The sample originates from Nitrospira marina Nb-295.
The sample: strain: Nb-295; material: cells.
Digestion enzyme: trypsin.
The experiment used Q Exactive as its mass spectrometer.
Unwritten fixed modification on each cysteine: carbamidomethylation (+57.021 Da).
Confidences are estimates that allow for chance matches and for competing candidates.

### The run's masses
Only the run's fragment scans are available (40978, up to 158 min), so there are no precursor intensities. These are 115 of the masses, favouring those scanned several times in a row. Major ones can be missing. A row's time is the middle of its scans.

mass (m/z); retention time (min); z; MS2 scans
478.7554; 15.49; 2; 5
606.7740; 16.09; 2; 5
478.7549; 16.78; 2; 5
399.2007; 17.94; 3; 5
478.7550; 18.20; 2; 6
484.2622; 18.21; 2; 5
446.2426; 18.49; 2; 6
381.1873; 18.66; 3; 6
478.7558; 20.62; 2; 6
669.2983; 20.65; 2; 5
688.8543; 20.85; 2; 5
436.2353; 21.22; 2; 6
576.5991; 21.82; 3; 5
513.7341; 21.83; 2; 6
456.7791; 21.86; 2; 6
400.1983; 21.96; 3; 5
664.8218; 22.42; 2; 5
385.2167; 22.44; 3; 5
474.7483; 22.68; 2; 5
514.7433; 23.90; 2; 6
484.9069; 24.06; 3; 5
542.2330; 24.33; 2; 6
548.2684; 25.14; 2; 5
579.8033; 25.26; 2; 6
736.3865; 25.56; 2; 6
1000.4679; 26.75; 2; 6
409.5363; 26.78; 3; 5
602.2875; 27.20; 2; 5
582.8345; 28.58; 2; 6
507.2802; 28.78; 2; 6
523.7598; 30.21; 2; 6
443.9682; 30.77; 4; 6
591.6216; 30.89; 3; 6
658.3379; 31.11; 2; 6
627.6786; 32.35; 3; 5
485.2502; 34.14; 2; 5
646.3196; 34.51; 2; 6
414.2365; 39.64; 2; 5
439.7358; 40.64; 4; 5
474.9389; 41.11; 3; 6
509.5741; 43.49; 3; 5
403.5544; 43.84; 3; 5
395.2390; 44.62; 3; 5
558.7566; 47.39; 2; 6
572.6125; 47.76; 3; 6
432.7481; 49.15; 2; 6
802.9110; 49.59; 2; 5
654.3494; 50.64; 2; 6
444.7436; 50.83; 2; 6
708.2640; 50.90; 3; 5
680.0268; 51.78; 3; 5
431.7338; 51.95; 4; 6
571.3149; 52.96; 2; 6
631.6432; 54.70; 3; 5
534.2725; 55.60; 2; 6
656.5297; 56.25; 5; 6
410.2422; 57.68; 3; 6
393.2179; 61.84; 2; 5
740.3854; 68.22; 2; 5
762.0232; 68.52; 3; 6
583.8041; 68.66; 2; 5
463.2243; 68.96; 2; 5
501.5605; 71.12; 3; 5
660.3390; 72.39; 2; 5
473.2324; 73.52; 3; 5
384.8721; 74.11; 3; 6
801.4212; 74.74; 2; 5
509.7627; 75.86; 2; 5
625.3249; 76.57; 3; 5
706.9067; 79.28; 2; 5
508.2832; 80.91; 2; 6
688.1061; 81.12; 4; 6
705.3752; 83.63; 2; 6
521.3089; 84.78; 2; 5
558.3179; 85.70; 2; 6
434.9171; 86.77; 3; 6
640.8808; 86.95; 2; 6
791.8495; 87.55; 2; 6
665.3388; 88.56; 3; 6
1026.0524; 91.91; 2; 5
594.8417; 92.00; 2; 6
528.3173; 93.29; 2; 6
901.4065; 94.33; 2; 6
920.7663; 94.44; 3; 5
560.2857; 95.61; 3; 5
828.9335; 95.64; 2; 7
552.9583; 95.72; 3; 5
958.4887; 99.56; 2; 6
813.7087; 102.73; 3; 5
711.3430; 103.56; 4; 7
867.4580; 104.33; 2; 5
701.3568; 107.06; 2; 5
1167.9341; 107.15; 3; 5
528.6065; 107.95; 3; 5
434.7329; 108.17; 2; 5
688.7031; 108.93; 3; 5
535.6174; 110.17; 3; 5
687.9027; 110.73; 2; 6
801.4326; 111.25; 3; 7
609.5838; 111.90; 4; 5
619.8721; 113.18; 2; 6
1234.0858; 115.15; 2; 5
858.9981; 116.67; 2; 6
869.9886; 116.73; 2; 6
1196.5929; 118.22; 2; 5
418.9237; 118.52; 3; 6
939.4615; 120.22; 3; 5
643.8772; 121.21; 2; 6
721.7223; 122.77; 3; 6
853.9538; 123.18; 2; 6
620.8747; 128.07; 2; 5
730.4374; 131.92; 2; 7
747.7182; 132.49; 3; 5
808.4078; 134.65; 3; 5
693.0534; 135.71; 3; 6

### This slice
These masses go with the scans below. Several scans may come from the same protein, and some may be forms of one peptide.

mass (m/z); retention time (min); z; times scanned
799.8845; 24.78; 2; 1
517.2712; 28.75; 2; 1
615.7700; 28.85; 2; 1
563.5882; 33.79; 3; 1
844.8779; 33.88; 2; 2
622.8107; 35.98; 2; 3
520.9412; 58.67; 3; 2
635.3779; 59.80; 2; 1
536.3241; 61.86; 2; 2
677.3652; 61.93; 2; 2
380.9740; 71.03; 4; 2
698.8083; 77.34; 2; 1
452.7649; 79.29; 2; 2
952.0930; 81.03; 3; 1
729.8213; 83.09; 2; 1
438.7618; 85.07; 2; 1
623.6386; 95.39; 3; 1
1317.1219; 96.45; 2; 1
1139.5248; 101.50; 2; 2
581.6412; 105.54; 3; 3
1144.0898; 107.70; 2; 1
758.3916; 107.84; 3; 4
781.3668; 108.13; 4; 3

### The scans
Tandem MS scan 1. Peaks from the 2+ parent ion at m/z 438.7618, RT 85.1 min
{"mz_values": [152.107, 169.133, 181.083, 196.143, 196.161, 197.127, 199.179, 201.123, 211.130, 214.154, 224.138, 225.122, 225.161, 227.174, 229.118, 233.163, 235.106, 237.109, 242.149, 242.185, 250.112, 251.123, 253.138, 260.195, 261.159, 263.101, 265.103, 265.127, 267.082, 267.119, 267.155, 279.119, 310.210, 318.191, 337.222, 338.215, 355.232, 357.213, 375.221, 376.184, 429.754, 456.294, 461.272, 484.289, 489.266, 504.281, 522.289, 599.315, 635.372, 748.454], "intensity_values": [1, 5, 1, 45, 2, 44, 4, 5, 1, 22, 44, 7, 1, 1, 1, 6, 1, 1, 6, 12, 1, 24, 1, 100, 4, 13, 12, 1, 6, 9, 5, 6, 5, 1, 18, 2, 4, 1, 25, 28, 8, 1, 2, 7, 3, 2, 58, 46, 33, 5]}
Interpretation: QLIFDLK, probability 85%
Fragment annotation: 199.179 [internal-LI-CO]; 201.123 [internal-DL-CO]; 214.154 [a2+]; 224.138 [b2-H2O+]; 225.122 [b2-NH3+]; 227.174 [internal-LI]; 229.118 [internal-DL]; 233.163 [internal-IF-CO]; 235.106 [internal-FD-CO]; 242.149 [b2+]; 242.185 [y2-H2O+]; 253.138 [y4-NH3++]; 260.195 [y2+]; 261.159 [internal-IF]; 263.101 [internal-FD]; 318.191 [y5++]; 337.222 [b3-H2O+]; 355.232 [b3+]; 357.213 [y3-H2O+]; 375.221 [y3+]; 376.184 [internal-IFD]; 429.754 [p-H2O++]; 484.289 [b4-H2O+]; 489.266 [internal-LIFD]; 504.281 [y4-H2O+]; 522.289 [y4+]; 599.315 [b5-H2O+]; 635.372 [y5+]; 748.454 [y6+]

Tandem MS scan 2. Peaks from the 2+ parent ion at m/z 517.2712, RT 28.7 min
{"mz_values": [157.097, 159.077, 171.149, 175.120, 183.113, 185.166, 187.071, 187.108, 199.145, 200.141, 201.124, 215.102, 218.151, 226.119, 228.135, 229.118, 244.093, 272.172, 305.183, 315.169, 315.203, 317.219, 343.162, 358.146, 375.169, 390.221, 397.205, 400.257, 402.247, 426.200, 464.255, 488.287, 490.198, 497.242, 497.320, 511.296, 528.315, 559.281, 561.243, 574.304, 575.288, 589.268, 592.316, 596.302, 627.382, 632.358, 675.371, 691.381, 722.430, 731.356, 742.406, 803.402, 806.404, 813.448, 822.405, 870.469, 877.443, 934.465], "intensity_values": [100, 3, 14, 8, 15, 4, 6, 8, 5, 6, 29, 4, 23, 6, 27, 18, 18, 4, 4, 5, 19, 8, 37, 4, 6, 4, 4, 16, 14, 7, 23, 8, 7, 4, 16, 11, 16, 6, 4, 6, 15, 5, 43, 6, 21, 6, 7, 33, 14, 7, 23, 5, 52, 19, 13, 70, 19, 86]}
Interpretation: VGAN(deam)VQM(ox)VAK, probability 95%; else VGADVQMVSK, probability 5%
Fragment annotation, taking the likeliest candidate: 157.097 [b2+]; 159.077 [internal-AN(deam)-CO]; 187.071 [internal-AN(deam)]; 187.108 [internal-N(deam)V-CO]; 200.141 [a3+]; 201.124 [y2-NH3+]; 215.102 [internal-N(deam)V]; 218.151 [y2+]; 228.135 [b3+]; 244.093 [internal-GAN(deam)]; 315.169 [a4+]; 317.219 [y3+]; 343.162 [b4+]; 375.169 [internal-VQM(ox)]; 400.257 [y4-CH4SO+]; 464.255 [y4+]; 490.198 [internal-N(deam)VQM(ox)]; 528.315 [y5-CH4SO+]; 575.288 [y5-NH3+]; 592.316 [y5+]; 627.382 [y6-CH4SO+]; 691.381 [y6+]; 742.406 [y7-CH4SO+]; 806.404 [y7+]; 813.448 [y8-CH4SO+]; 870.469 [y9-CH4SO+]; 877.443 [y8+]; 934.465 [y9+]

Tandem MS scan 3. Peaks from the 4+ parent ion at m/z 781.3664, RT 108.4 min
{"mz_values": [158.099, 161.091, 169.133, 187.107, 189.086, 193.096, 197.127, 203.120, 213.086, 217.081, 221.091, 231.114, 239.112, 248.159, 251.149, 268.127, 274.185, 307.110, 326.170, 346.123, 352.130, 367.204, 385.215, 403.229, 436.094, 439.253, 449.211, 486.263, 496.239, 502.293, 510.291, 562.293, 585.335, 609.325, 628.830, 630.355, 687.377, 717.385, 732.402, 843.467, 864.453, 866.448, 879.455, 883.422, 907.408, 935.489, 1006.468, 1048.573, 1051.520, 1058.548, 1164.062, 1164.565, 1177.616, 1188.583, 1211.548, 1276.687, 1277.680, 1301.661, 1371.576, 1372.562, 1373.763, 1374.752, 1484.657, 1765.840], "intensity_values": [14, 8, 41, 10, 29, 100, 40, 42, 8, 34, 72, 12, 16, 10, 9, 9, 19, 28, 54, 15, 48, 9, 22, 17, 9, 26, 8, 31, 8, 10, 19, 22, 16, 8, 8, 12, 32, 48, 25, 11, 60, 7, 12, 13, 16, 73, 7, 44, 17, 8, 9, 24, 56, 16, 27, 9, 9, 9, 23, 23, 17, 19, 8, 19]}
Interpretation: GYMVSEEPDVHLPLALCCDGFFVTHTK, probability 99%
Fragment annotation: 193.096 [a2+]; 221.091 [b2+]; 248.159 [y2+]; 346.123 [internal-SEE]; 352.130 [b3+]; 367.204 [y3-H2O+]; 385.215 [y3+]; 436.094 [internal-CCD]; 449.211 [internal-PDVH]; 486.263 [y4+]; 562.293 [internal-PDVHL]; 585.335 [y5+]; 732.402 [y6+]; 879.455 [y7+]; 883.422 [y15++]; 1051.520 [y9+]; 1164.062 [y20++]; 1164.565 [y20++ iso1]; 1211.548 [y10+]; 1371.576 [y11+]; 1484.657 [y12+]; 1765.840 [y15+]

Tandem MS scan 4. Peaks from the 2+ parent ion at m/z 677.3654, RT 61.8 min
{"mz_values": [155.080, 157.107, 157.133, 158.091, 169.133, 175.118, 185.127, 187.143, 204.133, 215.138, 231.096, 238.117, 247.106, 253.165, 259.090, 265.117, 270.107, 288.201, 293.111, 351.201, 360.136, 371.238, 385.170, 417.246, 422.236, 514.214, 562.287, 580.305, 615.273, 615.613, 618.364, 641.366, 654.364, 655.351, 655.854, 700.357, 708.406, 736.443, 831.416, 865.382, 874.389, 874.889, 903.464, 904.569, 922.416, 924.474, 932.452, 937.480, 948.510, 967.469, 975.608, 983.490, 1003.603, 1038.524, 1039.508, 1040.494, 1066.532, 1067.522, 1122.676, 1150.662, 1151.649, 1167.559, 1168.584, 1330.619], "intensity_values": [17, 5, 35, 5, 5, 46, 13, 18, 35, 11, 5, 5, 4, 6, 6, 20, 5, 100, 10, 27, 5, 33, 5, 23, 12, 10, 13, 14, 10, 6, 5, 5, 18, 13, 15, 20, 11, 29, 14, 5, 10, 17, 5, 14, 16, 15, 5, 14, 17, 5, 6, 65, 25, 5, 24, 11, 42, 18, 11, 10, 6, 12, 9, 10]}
Interpretation: SLR(me)PWPGEEIR, probability 70%
Fragment annotation: 157.107 [y1-H2O+]; 158.091 [y1-NH3+]; 175.118 [y1+]; 288.201 [y2+]; 371.238 [b3+]; 417.246 [y3+]; 654.364 [b5+]; 700.357 [y6+]; 937.480 [b8+]; 983.490 [y8+]; 1038.524 [a9+]; 1066.532 [b9+]

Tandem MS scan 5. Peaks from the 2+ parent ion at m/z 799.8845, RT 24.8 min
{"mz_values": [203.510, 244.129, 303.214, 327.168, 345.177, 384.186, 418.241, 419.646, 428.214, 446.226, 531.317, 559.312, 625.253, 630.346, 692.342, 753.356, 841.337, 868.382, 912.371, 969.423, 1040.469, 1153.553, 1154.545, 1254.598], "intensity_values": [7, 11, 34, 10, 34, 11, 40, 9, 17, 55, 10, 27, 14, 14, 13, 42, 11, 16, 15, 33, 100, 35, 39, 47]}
Interpretation: DKTTYEIM(ox)RPESI, probability 70%
Fragment annotation: 244.129 [b2+]; 327.168 [b3-H2O+]; 345.177 [b3+]; 428.214 [b4-H2O+]; 446.226 [b4+]; 1153.553 [y9+]; 1154.545 [b9+]; 1254.598 [y10+]

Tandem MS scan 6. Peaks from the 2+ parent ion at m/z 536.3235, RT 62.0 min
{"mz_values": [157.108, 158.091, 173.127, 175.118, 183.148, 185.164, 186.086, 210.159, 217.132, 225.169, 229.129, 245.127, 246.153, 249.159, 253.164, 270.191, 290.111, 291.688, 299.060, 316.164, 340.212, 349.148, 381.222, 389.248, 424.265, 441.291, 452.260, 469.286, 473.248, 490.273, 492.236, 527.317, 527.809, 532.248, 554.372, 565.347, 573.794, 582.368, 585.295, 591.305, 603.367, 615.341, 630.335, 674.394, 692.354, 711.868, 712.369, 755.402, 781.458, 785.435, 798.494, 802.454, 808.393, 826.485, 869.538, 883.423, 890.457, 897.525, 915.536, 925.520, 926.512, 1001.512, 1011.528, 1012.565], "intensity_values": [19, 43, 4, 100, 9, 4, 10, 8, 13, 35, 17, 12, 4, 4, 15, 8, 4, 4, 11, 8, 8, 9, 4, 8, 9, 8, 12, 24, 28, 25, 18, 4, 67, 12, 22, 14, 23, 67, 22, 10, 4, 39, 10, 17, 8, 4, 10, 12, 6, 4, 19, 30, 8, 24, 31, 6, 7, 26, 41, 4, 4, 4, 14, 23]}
Interpretation: RLQALPFAR, probability 99%
Fragment annotation: 157.108 [y1-H2O+]; 158.091 [y1-NH3+]; 175.118 [y1+]; 217.132 [internal-PF-CO]; 229.129 [y2-NH3+]; 245.127 [internal-PF]; 246.153 [y2+]; 253.164 [b2-NH3+]; 270.191 [b2+]; 291.688 [b5++]; 316.164 [internal-PFA]; 340.212 [b6++]; 381.222 [b3-NH3+]; 441.291 [a4+]; 452.260 [b4-NH3+]; 469.286 [b4+]; 473.248 [y4-NH3+]; 490.273 [y4+]; 527.317 [p-H2O++]; 527.809 [p-NH3++]; 554.372 [a5+]; 565.347 [b5-NH3+]; 582.368 [b5+]; 674.394 [y6+]; 798.494 [a7+]; 802.454 [y7+]; 826.485 [b7+]; 897.525 [b8+]; 915.536 [y8+]

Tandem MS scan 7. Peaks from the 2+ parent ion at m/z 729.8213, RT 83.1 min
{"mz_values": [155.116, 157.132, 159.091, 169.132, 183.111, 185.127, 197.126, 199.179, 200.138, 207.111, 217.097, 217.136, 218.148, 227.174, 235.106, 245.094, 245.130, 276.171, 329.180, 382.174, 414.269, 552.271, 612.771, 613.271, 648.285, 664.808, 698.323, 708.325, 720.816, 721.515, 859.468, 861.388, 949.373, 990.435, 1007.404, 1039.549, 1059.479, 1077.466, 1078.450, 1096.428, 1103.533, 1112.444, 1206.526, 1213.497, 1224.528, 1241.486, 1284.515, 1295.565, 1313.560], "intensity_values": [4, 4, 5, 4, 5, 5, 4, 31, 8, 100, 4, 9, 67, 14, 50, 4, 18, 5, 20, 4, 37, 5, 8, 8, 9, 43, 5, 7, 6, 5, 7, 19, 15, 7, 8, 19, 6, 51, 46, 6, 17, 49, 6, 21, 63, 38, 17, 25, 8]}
Interpretation: YAFSEYISEEAK and a sodium ion in place of a proton (+21.982 Da), position not fixed by the fragments, probability 90%
Fragment annotation: 200.138 [y2-H2O+]; 207.111 [a2+]; 217.097 [b2-H2O+]; 218.148 [y2+]; 235.106 [b2+]; 329.180 [y3-H2O+]; 382.174 [b3+]; 612.771 [y10++]; 613.271 [y10++ iso1]; 648.285 [y11++]; 698.323 [y6+]; 720.816 [p-H2O++]; 861.388 [y7+]; 990.435 [y8+]; 1077.466 [y9+]; 1112.444 [b9+]; 1206.526 [y10-H2O+]; 1213.497 [a10+]; 1224.528 [y10+]; 1241.486 [b10+]; 1295.565 [y11+]

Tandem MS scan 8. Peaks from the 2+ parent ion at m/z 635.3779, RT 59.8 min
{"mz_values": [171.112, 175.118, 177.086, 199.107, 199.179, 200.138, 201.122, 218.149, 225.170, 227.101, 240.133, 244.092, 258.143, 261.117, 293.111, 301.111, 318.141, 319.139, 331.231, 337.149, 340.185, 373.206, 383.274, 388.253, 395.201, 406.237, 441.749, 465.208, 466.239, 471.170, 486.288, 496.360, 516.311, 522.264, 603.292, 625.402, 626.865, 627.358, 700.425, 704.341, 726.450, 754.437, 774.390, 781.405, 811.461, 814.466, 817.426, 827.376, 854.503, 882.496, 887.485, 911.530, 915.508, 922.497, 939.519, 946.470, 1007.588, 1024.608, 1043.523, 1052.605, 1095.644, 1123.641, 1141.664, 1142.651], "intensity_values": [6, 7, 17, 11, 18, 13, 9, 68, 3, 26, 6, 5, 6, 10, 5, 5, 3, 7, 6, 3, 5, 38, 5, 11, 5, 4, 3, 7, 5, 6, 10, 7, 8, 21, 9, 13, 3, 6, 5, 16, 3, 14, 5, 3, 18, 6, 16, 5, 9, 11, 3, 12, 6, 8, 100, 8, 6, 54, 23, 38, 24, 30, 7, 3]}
Interpretation: LTVQQLQAGLAK, probability 80%
Fragment annotation: 200.138 [y2-H2O+]; 201.122 [y2-NH3+]; 218.149 [y2+]; 331.231 [y3+]; 388.253 [y4+]; 406.237 [y8-NH3++]; 626.865 [p-NH3++]; 700.425 [y7+]; 811.461 [b7+]; 854.503 [a8+]; 882.496 [b8+]; 911.530 [a9+]; 922.497 [b9-NH3+]; 939.519 [b9+]; 1024.608 [a10+]; 1052.605 [b10+]; 1095.644 [a11+]; 1123.641 [b11+]

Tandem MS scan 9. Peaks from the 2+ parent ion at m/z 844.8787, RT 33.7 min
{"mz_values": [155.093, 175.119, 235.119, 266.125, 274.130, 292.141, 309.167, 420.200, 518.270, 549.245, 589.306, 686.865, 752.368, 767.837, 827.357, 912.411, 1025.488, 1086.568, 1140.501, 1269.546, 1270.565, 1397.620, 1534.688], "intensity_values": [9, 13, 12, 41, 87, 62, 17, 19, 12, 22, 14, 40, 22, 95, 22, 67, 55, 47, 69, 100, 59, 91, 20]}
Interpretation: GPHQEDICYATQNR, probability 99%
Fragment annotation: 175.119 [y1+]; 235.119 [internal-PH]; 266.125 [internal-HQ]; 274.130 [b3-H2O+]; 292.141 [b3+]; 420.200 [b4+]; 518.270 [y4+]; 549.245 [b5+]; 589.306 [y5+]; 752.368 [y6+]; 767.837 [y12++]; 912.411 [y7+]; 1025.488 [y8+]; 1140.501 [y9+]; 1269.546 [y10+]; 1397.620 [y11+]; 1534.688 [y12+]

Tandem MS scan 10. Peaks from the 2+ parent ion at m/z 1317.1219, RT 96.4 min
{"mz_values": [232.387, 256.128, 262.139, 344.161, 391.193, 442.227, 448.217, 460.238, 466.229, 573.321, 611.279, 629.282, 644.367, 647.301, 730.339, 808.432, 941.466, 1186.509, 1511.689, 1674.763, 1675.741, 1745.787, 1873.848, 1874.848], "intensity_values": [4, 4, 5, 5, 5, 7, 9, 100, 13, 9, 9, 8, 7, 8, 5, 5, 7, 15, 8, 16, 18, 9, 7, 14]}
Interpretation: DIGPTYIQAYTSCNIEYAIPTDK, probability 90%
Fragment annotation: 256.128 [internal-GPT]; 262.139 [y2+]; 442.227 [y4-H2O+]; 460.238 [y4+]; 466.229 [b5-H2O+]; 573.321 [y5+]; 629.282 [b6-H2O+]; 644.367 [y6+]; 647.301 [b6+]; 941.466 [b9-H2O+]; 1511.689 [y13+]; 1674.763 [y14+]; 1745.787 [y15+]; 1873.848 [y16+]; 1874.848 [y16+ iso1]

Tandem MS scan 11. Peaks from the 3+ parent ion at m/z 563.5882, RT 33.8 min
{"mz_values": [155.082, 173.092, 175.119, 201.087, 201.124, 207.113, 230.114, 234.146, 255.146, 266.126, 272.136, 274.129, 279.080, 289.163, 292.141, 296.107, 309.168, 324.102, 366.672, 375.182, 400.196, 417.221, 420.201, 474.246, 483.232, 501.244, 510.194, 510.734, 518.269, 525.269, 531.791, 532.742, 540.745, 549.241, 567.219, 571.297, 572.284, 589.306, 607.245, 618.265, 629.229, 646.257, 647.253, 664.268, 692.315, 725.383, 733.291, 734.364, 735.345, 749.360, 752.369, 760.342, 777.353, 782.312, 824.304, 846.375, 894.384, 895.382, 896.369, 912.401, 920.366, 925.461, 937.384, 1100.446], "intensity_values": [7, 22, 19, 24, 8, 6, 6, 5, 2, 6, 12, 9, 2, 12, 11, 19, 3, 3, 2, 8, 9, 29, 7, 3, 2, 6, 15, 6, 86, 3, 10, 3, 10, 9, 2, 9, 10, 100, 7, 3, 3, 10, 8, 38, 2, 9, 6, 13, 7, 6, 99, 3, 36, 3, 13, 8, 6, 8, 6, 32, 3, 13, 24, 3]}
The same neutral mass as scan 9, at another charge and at about the same time. The peaks in common include scan 9's b3+, b4+, b5+, y1+, y4+, y5+, y6+ and y7+.
Interpretation: GPHQEDICYATQNR, probability 99%
Fragment annotation: 155.082 [b2+]; 173.092 [internal-AT]; 175.119 [y1+]; 230.114 [internal-TQ]; 266.126 [internal-HQ]; 272.136 [y2-NH3+]; 274.129 [b3-H2O+]; 289.163 [y2+]; 292.141 [b3+]; 296.107 [internal-CY-CO]; 324.102 [internal-CY]; 400.196 [y3-NH3+]; 417.221 [y3+]; 420.201 [b4+]; 501.244 [y4-NH3+]; 510.194 [internal-HQED]; 518.269 [y4+]; 549.241 [b5+]; 571.297 [y5-H2O+]; 572.284 [y5-NH3+]; 589.306 [y5+]; 607.245 [internal-PHQED]; 646.257 [b6-H2O+]; 664.268 [b6+]; 734.364 [y6-H2O+]; 735.345 [y6-NH3+]; 749.360 [a7+]; 752.369 [y6+]; 777.353 [b7+]; 894.384 [y7-H2O+]; 895.382 [y7-NH3+]; 912.401 [y7+]; 920.366 [b8-NH3+]; 937.384 [b8+]; 1100.446 [b9+]

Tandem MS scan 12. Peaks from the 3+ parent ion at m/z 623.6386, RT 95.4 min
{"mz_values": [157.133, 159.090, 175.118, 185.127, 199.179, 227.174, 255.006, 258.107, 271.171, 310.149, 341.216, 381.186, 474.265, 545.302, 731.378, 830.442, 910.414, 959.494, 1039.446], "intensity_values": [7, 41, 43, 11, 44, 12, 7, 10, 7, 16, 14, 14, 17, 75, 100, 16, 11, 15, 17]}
Interpretation: ATHASWQQEVWAAVER, probability 99%
Fragment annotation: 159.090 [immonium W]; 175.118 [y1+]; 258.107 [internal-QE]; 310.149 [b3+]; 381.186 [b4+]; 474.265 [y4+]; 545.302 [y5+]; 731.378 [y6+]; 830.442 [y7+]; 910.414 [b8+]; 959.494 [y8+]; 1039.446 [b9+]

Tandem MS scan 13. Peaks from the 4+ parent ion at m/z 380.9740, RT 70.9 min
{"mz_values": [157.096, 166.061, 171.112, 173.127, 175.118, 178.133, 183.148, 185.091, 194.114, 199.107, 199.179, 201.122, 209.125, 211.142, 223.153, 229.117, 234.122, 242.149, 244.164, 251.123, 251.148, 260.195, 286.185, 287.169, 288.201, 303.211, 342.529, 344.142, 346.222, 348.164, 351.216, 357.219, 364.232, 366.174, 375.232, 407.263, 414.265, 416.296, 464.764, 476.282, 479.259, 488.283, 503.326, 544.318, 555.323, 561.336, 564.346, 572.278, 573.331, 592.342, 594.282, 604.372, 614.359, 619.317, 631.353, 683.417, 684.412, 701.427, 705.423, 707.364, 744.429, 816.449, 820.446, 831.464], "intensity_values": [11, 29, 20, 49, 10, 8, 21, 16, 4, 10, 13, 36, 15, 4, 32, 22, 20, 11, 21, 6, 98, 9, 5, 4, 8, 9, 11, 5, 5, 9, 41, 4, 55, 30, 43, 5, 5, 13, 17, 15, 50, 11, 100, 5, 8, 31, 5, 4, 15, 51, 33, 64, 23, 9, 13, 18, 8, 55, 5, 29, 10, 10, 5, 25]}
Interpretation: unidentified

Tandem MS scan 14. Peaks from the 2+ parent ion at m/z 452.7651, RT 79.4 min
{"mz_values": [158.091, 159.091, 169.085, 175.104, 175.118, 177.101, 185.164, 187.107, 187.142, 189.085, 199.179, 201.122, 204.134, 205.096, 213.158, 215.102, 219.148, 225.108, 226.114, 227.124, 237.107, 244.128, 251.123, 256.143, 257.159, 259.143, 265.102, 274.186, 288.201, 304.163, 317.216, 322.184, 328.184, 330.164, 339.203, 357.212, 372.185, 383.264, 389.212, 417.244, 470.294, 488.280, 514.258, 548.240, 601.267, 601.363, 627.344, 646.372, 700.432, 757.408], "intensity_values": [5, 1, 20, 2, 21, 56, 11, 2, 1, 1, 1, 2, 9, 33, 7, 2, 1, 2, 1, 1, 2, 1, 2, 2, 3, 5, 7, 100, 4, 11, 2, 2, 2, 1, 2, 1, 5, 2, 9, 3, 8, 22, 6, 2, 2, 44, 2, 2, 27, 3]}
Interpretation: GFVLVDVR, probability 99%
Fragment annotation: 158.091 [y1-NH3+]; 175.118 [y1+]; 177.101 [a2+]; 185.164 [internal-VL-CO]; 187.107 [internal-VD-CO]; 205.096 [b2+]; 213.158 [internal-VL]; 215.102 [internal-VD]; 257.159 [y2-NH3+]; 274.186 [y2+]; 304.163 [b3+]; 328.184 [internal-LVD]; 372.185 [y3-NH3+]; 389.212 [y3+]; 417.244 [b4+]; 488.280 [y4+]; 601.363 [y5+]; 700.432 [y6+]

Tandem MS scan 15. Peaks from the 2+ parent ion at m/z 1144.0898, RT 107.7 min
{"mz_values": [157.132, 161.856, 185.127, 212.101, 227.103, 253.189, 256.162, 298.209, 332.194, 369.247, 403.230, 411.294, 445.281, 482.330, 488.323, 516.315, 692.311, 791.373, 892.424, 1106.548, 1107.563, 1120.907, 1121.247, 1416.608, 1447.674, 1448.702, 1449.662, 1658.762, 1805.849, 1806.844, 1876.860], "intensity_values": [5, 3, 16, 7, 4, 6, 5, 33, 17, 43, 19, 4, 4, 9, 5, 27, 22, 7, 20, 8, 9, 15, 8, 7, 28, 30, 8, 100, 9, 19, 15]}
Interpretation: LAIIAFPNPEDTITVGTAGCGR(me), probability 35%
Fragment annotation: 157.132 [a2+]; 185.127 [b2+]; 212.101 [internal-PN]; 227.103 [internal-PE]; 298.209 [b3+]; 332.194 [internal-IAF]; 369.247 [internal-AIIA]; 411.294 [b4+]; 445.281 [internal-IIAF]; 482.330 [b5+]; 692.311 [y7+]; 791.373 [y8+]; 892.424 [y9+]; 1106.548 [y11+]; 1447.674 [y14+]; 1658.762 [y16+]; 1805.849 [y17+]; 1806.844 [y17+ iso1]; 1876.860 [y18+]

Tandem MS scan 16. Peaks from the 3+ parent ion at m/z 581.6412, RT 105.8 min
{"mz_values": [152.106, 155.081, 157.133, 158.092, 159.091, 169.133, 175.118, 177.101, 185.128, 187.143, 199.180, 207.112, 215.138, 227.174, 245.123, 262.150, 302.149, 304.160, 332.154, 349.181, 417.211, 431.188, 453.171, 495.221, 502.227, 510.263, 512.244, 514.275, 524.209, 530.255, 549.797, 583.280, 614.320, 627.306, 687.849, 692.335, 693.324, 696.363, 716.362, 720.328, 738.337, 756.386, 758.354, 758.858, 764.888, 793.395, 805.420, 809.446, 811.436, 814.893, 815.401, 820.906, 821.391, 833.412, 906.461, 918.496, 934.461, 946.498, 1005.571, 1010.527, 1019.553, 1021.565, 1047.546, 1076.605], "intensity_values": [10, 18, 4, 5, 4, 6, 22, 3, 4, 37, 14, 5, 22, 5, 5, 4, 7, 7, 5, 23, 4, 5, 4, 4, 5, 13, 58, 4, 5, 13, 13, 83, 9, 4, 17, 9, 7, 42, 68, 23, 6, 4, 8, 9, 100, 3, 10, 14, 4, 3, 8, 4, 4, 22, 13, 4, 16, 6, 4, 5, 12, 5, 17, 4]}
Interpretation: LTPGFEAPVLLAYSSR with a sodium ion in place of a proton (+21.982 Da); the site is not settled, probability 90%
Fragment annotation: 155.081 [internal-PG]; 157.133 [internal-LA-CO]; 158.092 [y1-NH3+]; 175.118 [y1+]; 185.128 [internal-LA]; 187.143 [a2+]; 199.180 [internal-LL-CO]; 215.138 [b2+]; 227.174 [internal-LL]; 245.123 [y2-NH3+]; 262.150 [y2+]; 302.149 [internal-PGF]; 332.154 [y3-NH3+]; 349.181 [y3+]; 453.171 [internal-PGFE(na)]; 495.221 [y4-NH3+]; 510.263 [y14+++]; 512.244 [y4+]; 524.209 [internal-PGFE(na)A]; 583.280 [y5+]; 614.320 [y11++]; 687.849 [y12++]; 696.363 [y6+]; 716.362 [y13++]; 720.328 [b7-H2O+]; 738.337 [b7+]; 764.888 [y14++]; 809.446 [y7+]; 906.461 [a9+]; 934.461 [b9+]; 1005.571 [y9+]; 1019.553 [a10+]; 1047.546 [b10+]; 1076.605 [y10+]

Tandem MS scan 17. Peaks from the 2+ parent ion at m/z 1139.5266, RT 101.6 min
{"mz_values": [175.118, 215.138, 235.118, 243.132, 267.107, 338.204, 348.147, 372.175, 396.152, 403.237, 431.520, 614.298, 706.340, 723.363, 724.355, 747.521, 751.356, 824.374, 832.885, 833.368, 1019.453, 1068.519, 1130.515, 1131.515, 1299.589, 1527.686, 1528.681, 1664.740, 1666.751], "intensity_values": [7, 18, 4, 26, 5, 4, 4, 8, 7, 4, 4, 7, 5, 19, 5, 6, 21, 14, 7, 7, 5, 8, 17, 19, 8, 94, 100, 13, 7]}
Interpretation: EILEEHPMCAGCAMTLFIR, probability 85%
Fragment annotation: 175.118 [y1+]; 215.138 [a2+]; 235.118 [internal-HP]; 243.132 [b2+]; 267.107 [internal-EH]; 338.204 [b3-H2O+]; 372.175 [internal-LEE]; 396.152 [internal-EEH]; 614.298 [b5+]; 723.363 [a6+]; 751.356 [b6+]; 1068.519 [y9+]; 1130.515 [p-H2O++]; 1299.589 [y11+]; 1527.686 [y13+]; 1528.681 [y13+ iso1]; 1664.740 [y14+]

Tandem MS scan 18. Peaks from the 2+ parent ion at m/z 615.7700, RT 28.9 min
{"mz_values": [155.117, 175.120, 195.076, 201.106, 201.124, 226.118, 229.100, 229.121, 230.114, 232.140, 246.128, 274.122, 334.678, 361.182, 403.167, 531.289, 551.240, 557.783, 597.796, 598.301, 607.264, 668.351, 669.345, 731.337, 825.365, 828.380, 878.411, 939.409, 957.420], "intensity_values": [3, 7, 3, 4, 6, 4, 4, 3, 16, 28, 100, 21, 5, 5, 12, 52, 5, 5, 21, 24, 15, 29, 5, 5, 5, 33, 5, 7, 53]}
Interpretation: CIECHGVE(me)GR, probability 55%
Fragment annotation: 175.120 [y1+]; 232.140 [y2+]; 246.128 [a2+]; 274.122 [b2+]; 334.678 [y6++]; 403.167 [b3+]; 531.289 [y5+]; 607.264 [p-NH3++]; 668.351 [y6+]; 828.380 [y7+]; 939.409 [y8-H2O+]; 957.420 [y8+]

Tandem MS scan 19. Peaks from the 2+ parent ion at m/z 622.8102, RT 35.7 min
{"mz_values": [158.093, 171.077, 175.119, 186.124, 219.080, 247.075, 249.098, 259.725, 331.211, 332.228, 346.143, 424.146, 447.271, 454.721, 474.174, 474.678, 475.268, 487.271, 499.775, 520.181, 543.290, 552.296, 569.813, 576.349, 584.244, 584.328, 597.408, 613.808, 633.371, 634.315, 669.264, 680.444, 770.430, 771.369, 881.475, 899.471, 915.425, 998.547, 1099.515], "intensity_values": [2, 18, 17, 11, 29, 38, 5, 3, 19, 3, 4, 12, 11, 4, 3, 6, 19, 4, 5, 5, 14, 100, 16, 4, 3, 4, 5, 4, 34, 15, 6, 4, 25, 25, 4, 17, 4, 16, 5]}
Interpretation: DMVEHGPFGKK, probability 99%
Fragment annotation: 219.080 [a2+]; 247.075 [b2+]; 332.228 [y3+]; 346.143 [b3+]; 499.775 [y9++]; 576.349 [y5+]; 613.808 [p-H2O++]; 633.371 [y6+]; 669.264 [b6+]; 770.430 [y7+]; 899.471 [y8+]; 998.547 [y9+]

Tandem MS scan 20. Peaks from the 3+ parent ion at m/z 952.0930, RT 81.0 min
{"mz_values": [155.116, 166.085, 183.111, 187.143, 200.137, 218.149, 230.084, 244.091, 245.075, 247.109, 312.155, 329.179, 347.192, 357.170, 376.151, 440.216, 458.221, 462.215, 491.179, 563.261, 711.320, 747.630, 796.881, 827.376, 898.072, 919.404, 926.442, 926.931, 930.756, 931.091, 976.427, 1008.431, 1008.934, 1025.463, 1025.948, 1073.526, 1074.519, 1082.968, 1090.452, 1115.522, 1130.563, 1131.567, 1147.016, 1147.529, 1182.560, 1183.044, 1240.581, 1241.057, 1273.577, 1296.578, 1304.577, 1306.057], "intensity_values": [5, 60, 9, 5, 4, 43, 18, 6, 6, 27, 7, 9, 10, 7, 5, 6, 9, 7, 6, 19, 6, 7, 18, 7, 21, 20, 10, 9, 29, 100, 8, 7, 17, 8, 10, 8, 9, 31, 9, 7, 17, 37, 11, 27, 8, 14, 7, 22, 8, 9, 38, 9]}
Interpretation: VM(ox)EDAKNVEN(deam)DRYAFSEYISEEAK, probability 55%; else VM(ox)EDAKN(deam)VENDRYAFSEYISEEAK, probability 35%
Fragment annotation, taking the likeliest candidate: 183.111 [b2-CH4SO+]; 200.137 [y2-H2O+]; 218.149 [y2+]; 247.109 [b2+]; 312.155 [b3-CH4SO+]; 329.179 [y3-H2O+]; 347.192 [y3+]; 376.151 [b3+]; 458.221 [y4-H2O+]; 491.179 [b4+]; 563.261 [y5+]; 796.881 [y13++]; 930.756 [p-CH4SO+++]; 976.427 [y16++]; 1008.431 [b17++]; 1008.934 [b17++ iso1]; 1025.948 [y17++]; 1082.968 [y18++]; 1147.016 [y19++]; 1182.560 [y20++]; 1273.577 [y11+]; 1304.577 [y22++]

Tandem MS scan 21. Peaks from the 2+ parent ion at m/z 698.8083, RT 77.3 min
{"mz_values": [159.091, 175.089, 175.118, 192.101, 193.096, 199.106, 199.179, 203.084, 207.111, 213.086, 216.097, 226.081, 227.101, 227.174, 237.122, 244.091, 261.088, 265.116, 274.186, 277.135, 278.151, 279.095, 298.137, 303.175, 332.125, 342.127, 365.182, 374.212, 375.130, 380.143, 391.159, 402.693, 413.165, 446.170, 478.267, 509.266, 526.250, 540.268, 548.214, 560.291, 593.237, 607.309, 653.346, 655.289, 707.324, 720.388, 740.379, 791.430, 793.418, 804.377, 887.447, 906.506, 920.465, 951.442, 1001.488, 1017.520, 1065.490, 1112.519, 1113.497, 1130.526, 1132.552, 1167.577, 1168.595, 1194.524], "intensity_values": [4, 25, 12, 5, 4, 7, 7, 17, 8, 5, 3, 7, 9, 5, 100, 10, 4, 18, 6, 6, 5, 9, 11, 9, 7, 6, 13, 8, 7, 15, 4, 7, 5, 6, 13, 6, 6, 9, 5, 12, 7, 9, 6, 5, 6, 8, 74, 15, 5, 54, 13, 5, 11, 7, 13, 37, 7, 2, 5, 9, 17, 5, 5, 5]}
Interpretation: AMENFPM(ox)WAGAR, probability 99%
Fragment annotation: 159.091 [immonium W]; 175.089 [a2+]; 175.118 [y1+]; 203.084 [b2+]; 303.175 [y3+]; 332.125 [b3+]; 374.212 [y4+]; 375.130 [internal-MEN]; 391.159 [internal-ENF]; 402.693 [y7++]; 446.170 [b4+]; 560.291 [y5+]; 593.237 [b5+]; 707.324 [y6+]; 740.379 [y7-CH4SO+]; 804.377 [y7+]; 887.447 [y8-CH4SO+]; 951.442 [y8+]; 1001.488 [y9-CH4SO+]; 1065.490 [y9+]; 1130.526 [y10-CH4SO+]; 1194.524 [y10+]

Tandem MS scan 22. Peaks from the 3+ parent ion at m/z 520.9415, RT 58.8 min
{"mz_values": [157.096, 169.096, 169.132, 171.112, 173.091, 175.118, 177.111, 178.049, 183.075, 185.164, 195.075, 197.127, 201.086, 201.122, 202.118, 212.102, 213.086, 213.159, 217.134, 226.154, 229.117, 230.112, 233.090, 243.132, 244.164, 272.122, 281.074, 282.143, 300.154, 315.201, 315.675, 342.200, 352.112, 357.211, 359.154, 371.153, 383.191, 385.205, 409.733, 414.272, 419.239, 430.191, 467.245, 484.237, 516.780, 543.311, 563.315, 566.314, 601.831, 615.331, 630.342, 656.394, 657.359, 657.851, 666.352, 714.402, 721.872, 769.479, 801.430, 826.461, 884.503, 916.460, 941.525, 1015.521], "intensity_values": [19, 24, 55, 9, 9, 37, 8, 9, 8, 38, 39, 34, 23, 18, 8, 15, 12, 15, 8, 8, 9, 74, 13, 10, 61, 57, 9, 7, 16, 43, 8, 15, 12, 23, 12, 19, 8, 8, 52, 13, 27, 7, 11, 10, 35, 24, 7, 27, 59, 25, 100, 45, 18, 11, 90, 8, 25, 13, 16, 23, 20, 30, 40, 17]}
Interpretation: TQEAVVDAVGRPYR, probability 99%
Fragment annotation: 175.118 [y1+]; 202.118 [a2+]; 212.102 [b2-H2O+]; 213.086 [b2-NH3+]; 230.112 [b2+]; 282.143 [internal-EAV-H2O]; 300.154 [internal-EAV]; 359.154 [b3+]; 385.205 [internal-AVVD]; 409.733 [y7++]; 430.191 [b4+]; 467.245 [y8++]; 516.780 [y9++]; 566.314 [y10++]; 601.831 [y11++]; 666.352 [y12++]; 721.872 [y13-NH3++]; 801.430 [y7-NH3+]; 916.460 [y8-NH3+]; 1015.521 [y9-NH3+]

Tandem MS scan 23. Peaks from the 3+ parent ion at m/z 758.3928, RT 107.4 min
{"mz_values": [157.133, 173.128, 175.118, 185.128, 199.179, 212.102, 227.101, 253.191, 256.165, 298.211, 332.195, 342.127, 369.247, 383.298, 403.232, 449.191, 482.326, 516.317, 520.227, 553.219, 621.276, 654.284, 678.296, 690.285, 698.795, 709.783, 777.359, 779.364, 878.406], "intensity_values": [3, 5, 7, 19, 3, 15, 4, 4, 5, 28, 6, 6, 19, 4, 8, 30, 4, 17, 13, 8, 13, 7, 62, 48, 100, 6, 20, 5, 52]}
Interpretation: LAIIAFPNPEDTITVGTAGCGR, probability 90%
Fragment annotation: 157.133 [a2+]; 175.118 [y1+]; 185.128 [b2+]; 212.102 [internal-PN]; 227.101 [internal-PE]; 298.211 [b3+]; 332.195 [internal-IAF]; 342.127 [internal-PED]; 369.247 [internal-AIIA]; 449.191 [y4+]; 482.326 [b5+]; 520.227 [y5+]; 553.219 [internal-PNPED]; 621.276 [y6+]; 678.296 [y7+]; 777.359 [y8+]; 878.406 [y9+]

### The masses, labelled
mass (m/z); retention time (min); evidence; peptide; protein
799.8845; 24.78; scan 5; DKTTYEIM(ox)RPESI (uncertain); leuA, if the peptide is right
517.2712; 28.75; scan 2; VGAN(deam)VQM(ox)VAK; udg
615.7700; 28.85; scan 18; CIECHGVE(me)GR (uncertain); Putative Nitrite oxidoreductase, cytochrome c containing membrane subunit (A0A0K2GHE3), if the peptide is right
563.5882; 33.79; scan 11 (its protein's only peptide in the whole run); GPHQEDICYATQNR; ispH (rests on one peptide)
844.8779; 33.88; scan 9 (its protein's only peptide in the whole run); GPHQEDICYATQNR; ispH (rests on one peptide)
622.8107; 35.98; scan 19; DMVEHGPFGKK; forB
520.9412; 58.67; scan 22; TQEAVVDAVGRPYR; a variant or close relative of thrC
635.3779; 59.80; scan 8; LTVQQLQAGLAK (uncertain); Rhodanese-like sulfurtransferase (A0A0K2G6J1), if the peptide is right
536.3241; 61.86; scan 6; RLQALPFAR; RNA polymerase-binding transcription factor DksA (A0A0K2GD30)
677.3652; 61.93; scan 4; SLR(me)PWPGEEIR (uncertain); Pyruvate:ferredoxin oxidoreductase, alpha subunit (A0ABM8QEV7), if the peptide is right
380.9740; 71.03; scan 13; unassigned; -
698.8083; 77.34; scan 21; AMENFPM(ox)WAGAR; Pyruvate:ferredoxin oxidoreductase, alpha subunit (A0ABM8QEV7)
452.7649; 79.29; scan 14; GFVLVDVR; Rhodanese-like sulfurtransferase (A0A0K2G6J1)
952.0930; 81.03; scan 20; VM(ox)EDAKNVEN(deam)DRYAFSEYISEEAK (site uncertain); forB
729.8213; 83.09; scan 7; YAFSEYISEEAK with a sodium ion in place of a proton (+21.982 Da) (unlocalised); forB
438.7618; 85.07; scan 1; QLIFDLK; gltB
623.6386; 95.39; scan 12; ATHASWQQEVWAAVER; Pyruvate:ferredoxin oxidoreductase, alpha subunit (A0ABM8QEV7)
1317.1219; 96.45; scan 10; DIGPTYIQAYTSCNIEYAIPTDK; a variant or close relative of forB
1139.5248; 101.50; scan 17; EILEEHPMCAGCAMTLFIR; a variant or close relative of forB
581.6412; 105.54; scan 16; LTPGFEAPVLLAYSSR with a sodium ion in place of a proton (+21.982 Da); the site is not settled; glnA
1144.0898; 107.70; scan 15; LAIIAFPNPEDTITVGTAGCGR(me) (only a guess); a variant or close relative of forB, if the peptide is right
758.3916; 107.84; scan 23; LAIIAFPNPEDTITVGTAGCGR; a variant or close relative of forB
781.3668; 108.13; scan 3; GYMVSEEPDVHLPLALCCDGFFVTHTK; Pyruvate:ferredoxin oxidoreductase, alpha subunit (A0ABM8QEV7)

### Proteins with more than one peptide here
- Scans 3, 12 and 21: 3 peptides of Pyruvate:ferredoxin oxidoreductase, alpha subunit (NSPZN2_10338, A0ABM8QEV7, Nitrospira defluvii). These scans cover residues 115-126, 177-203 and 252-267 of its 403 residues. Scan 4 may belong here too.
- Scans 7, 10, 17, 19, 20 and 23: 6 peptides of 2-oxoacid:ferredoxin oxidoreductase, beta subunit (forB, A0A0K2G8D4, Nitrospira moscoviensis) or of its close relatives. Scan 15 may belong here too.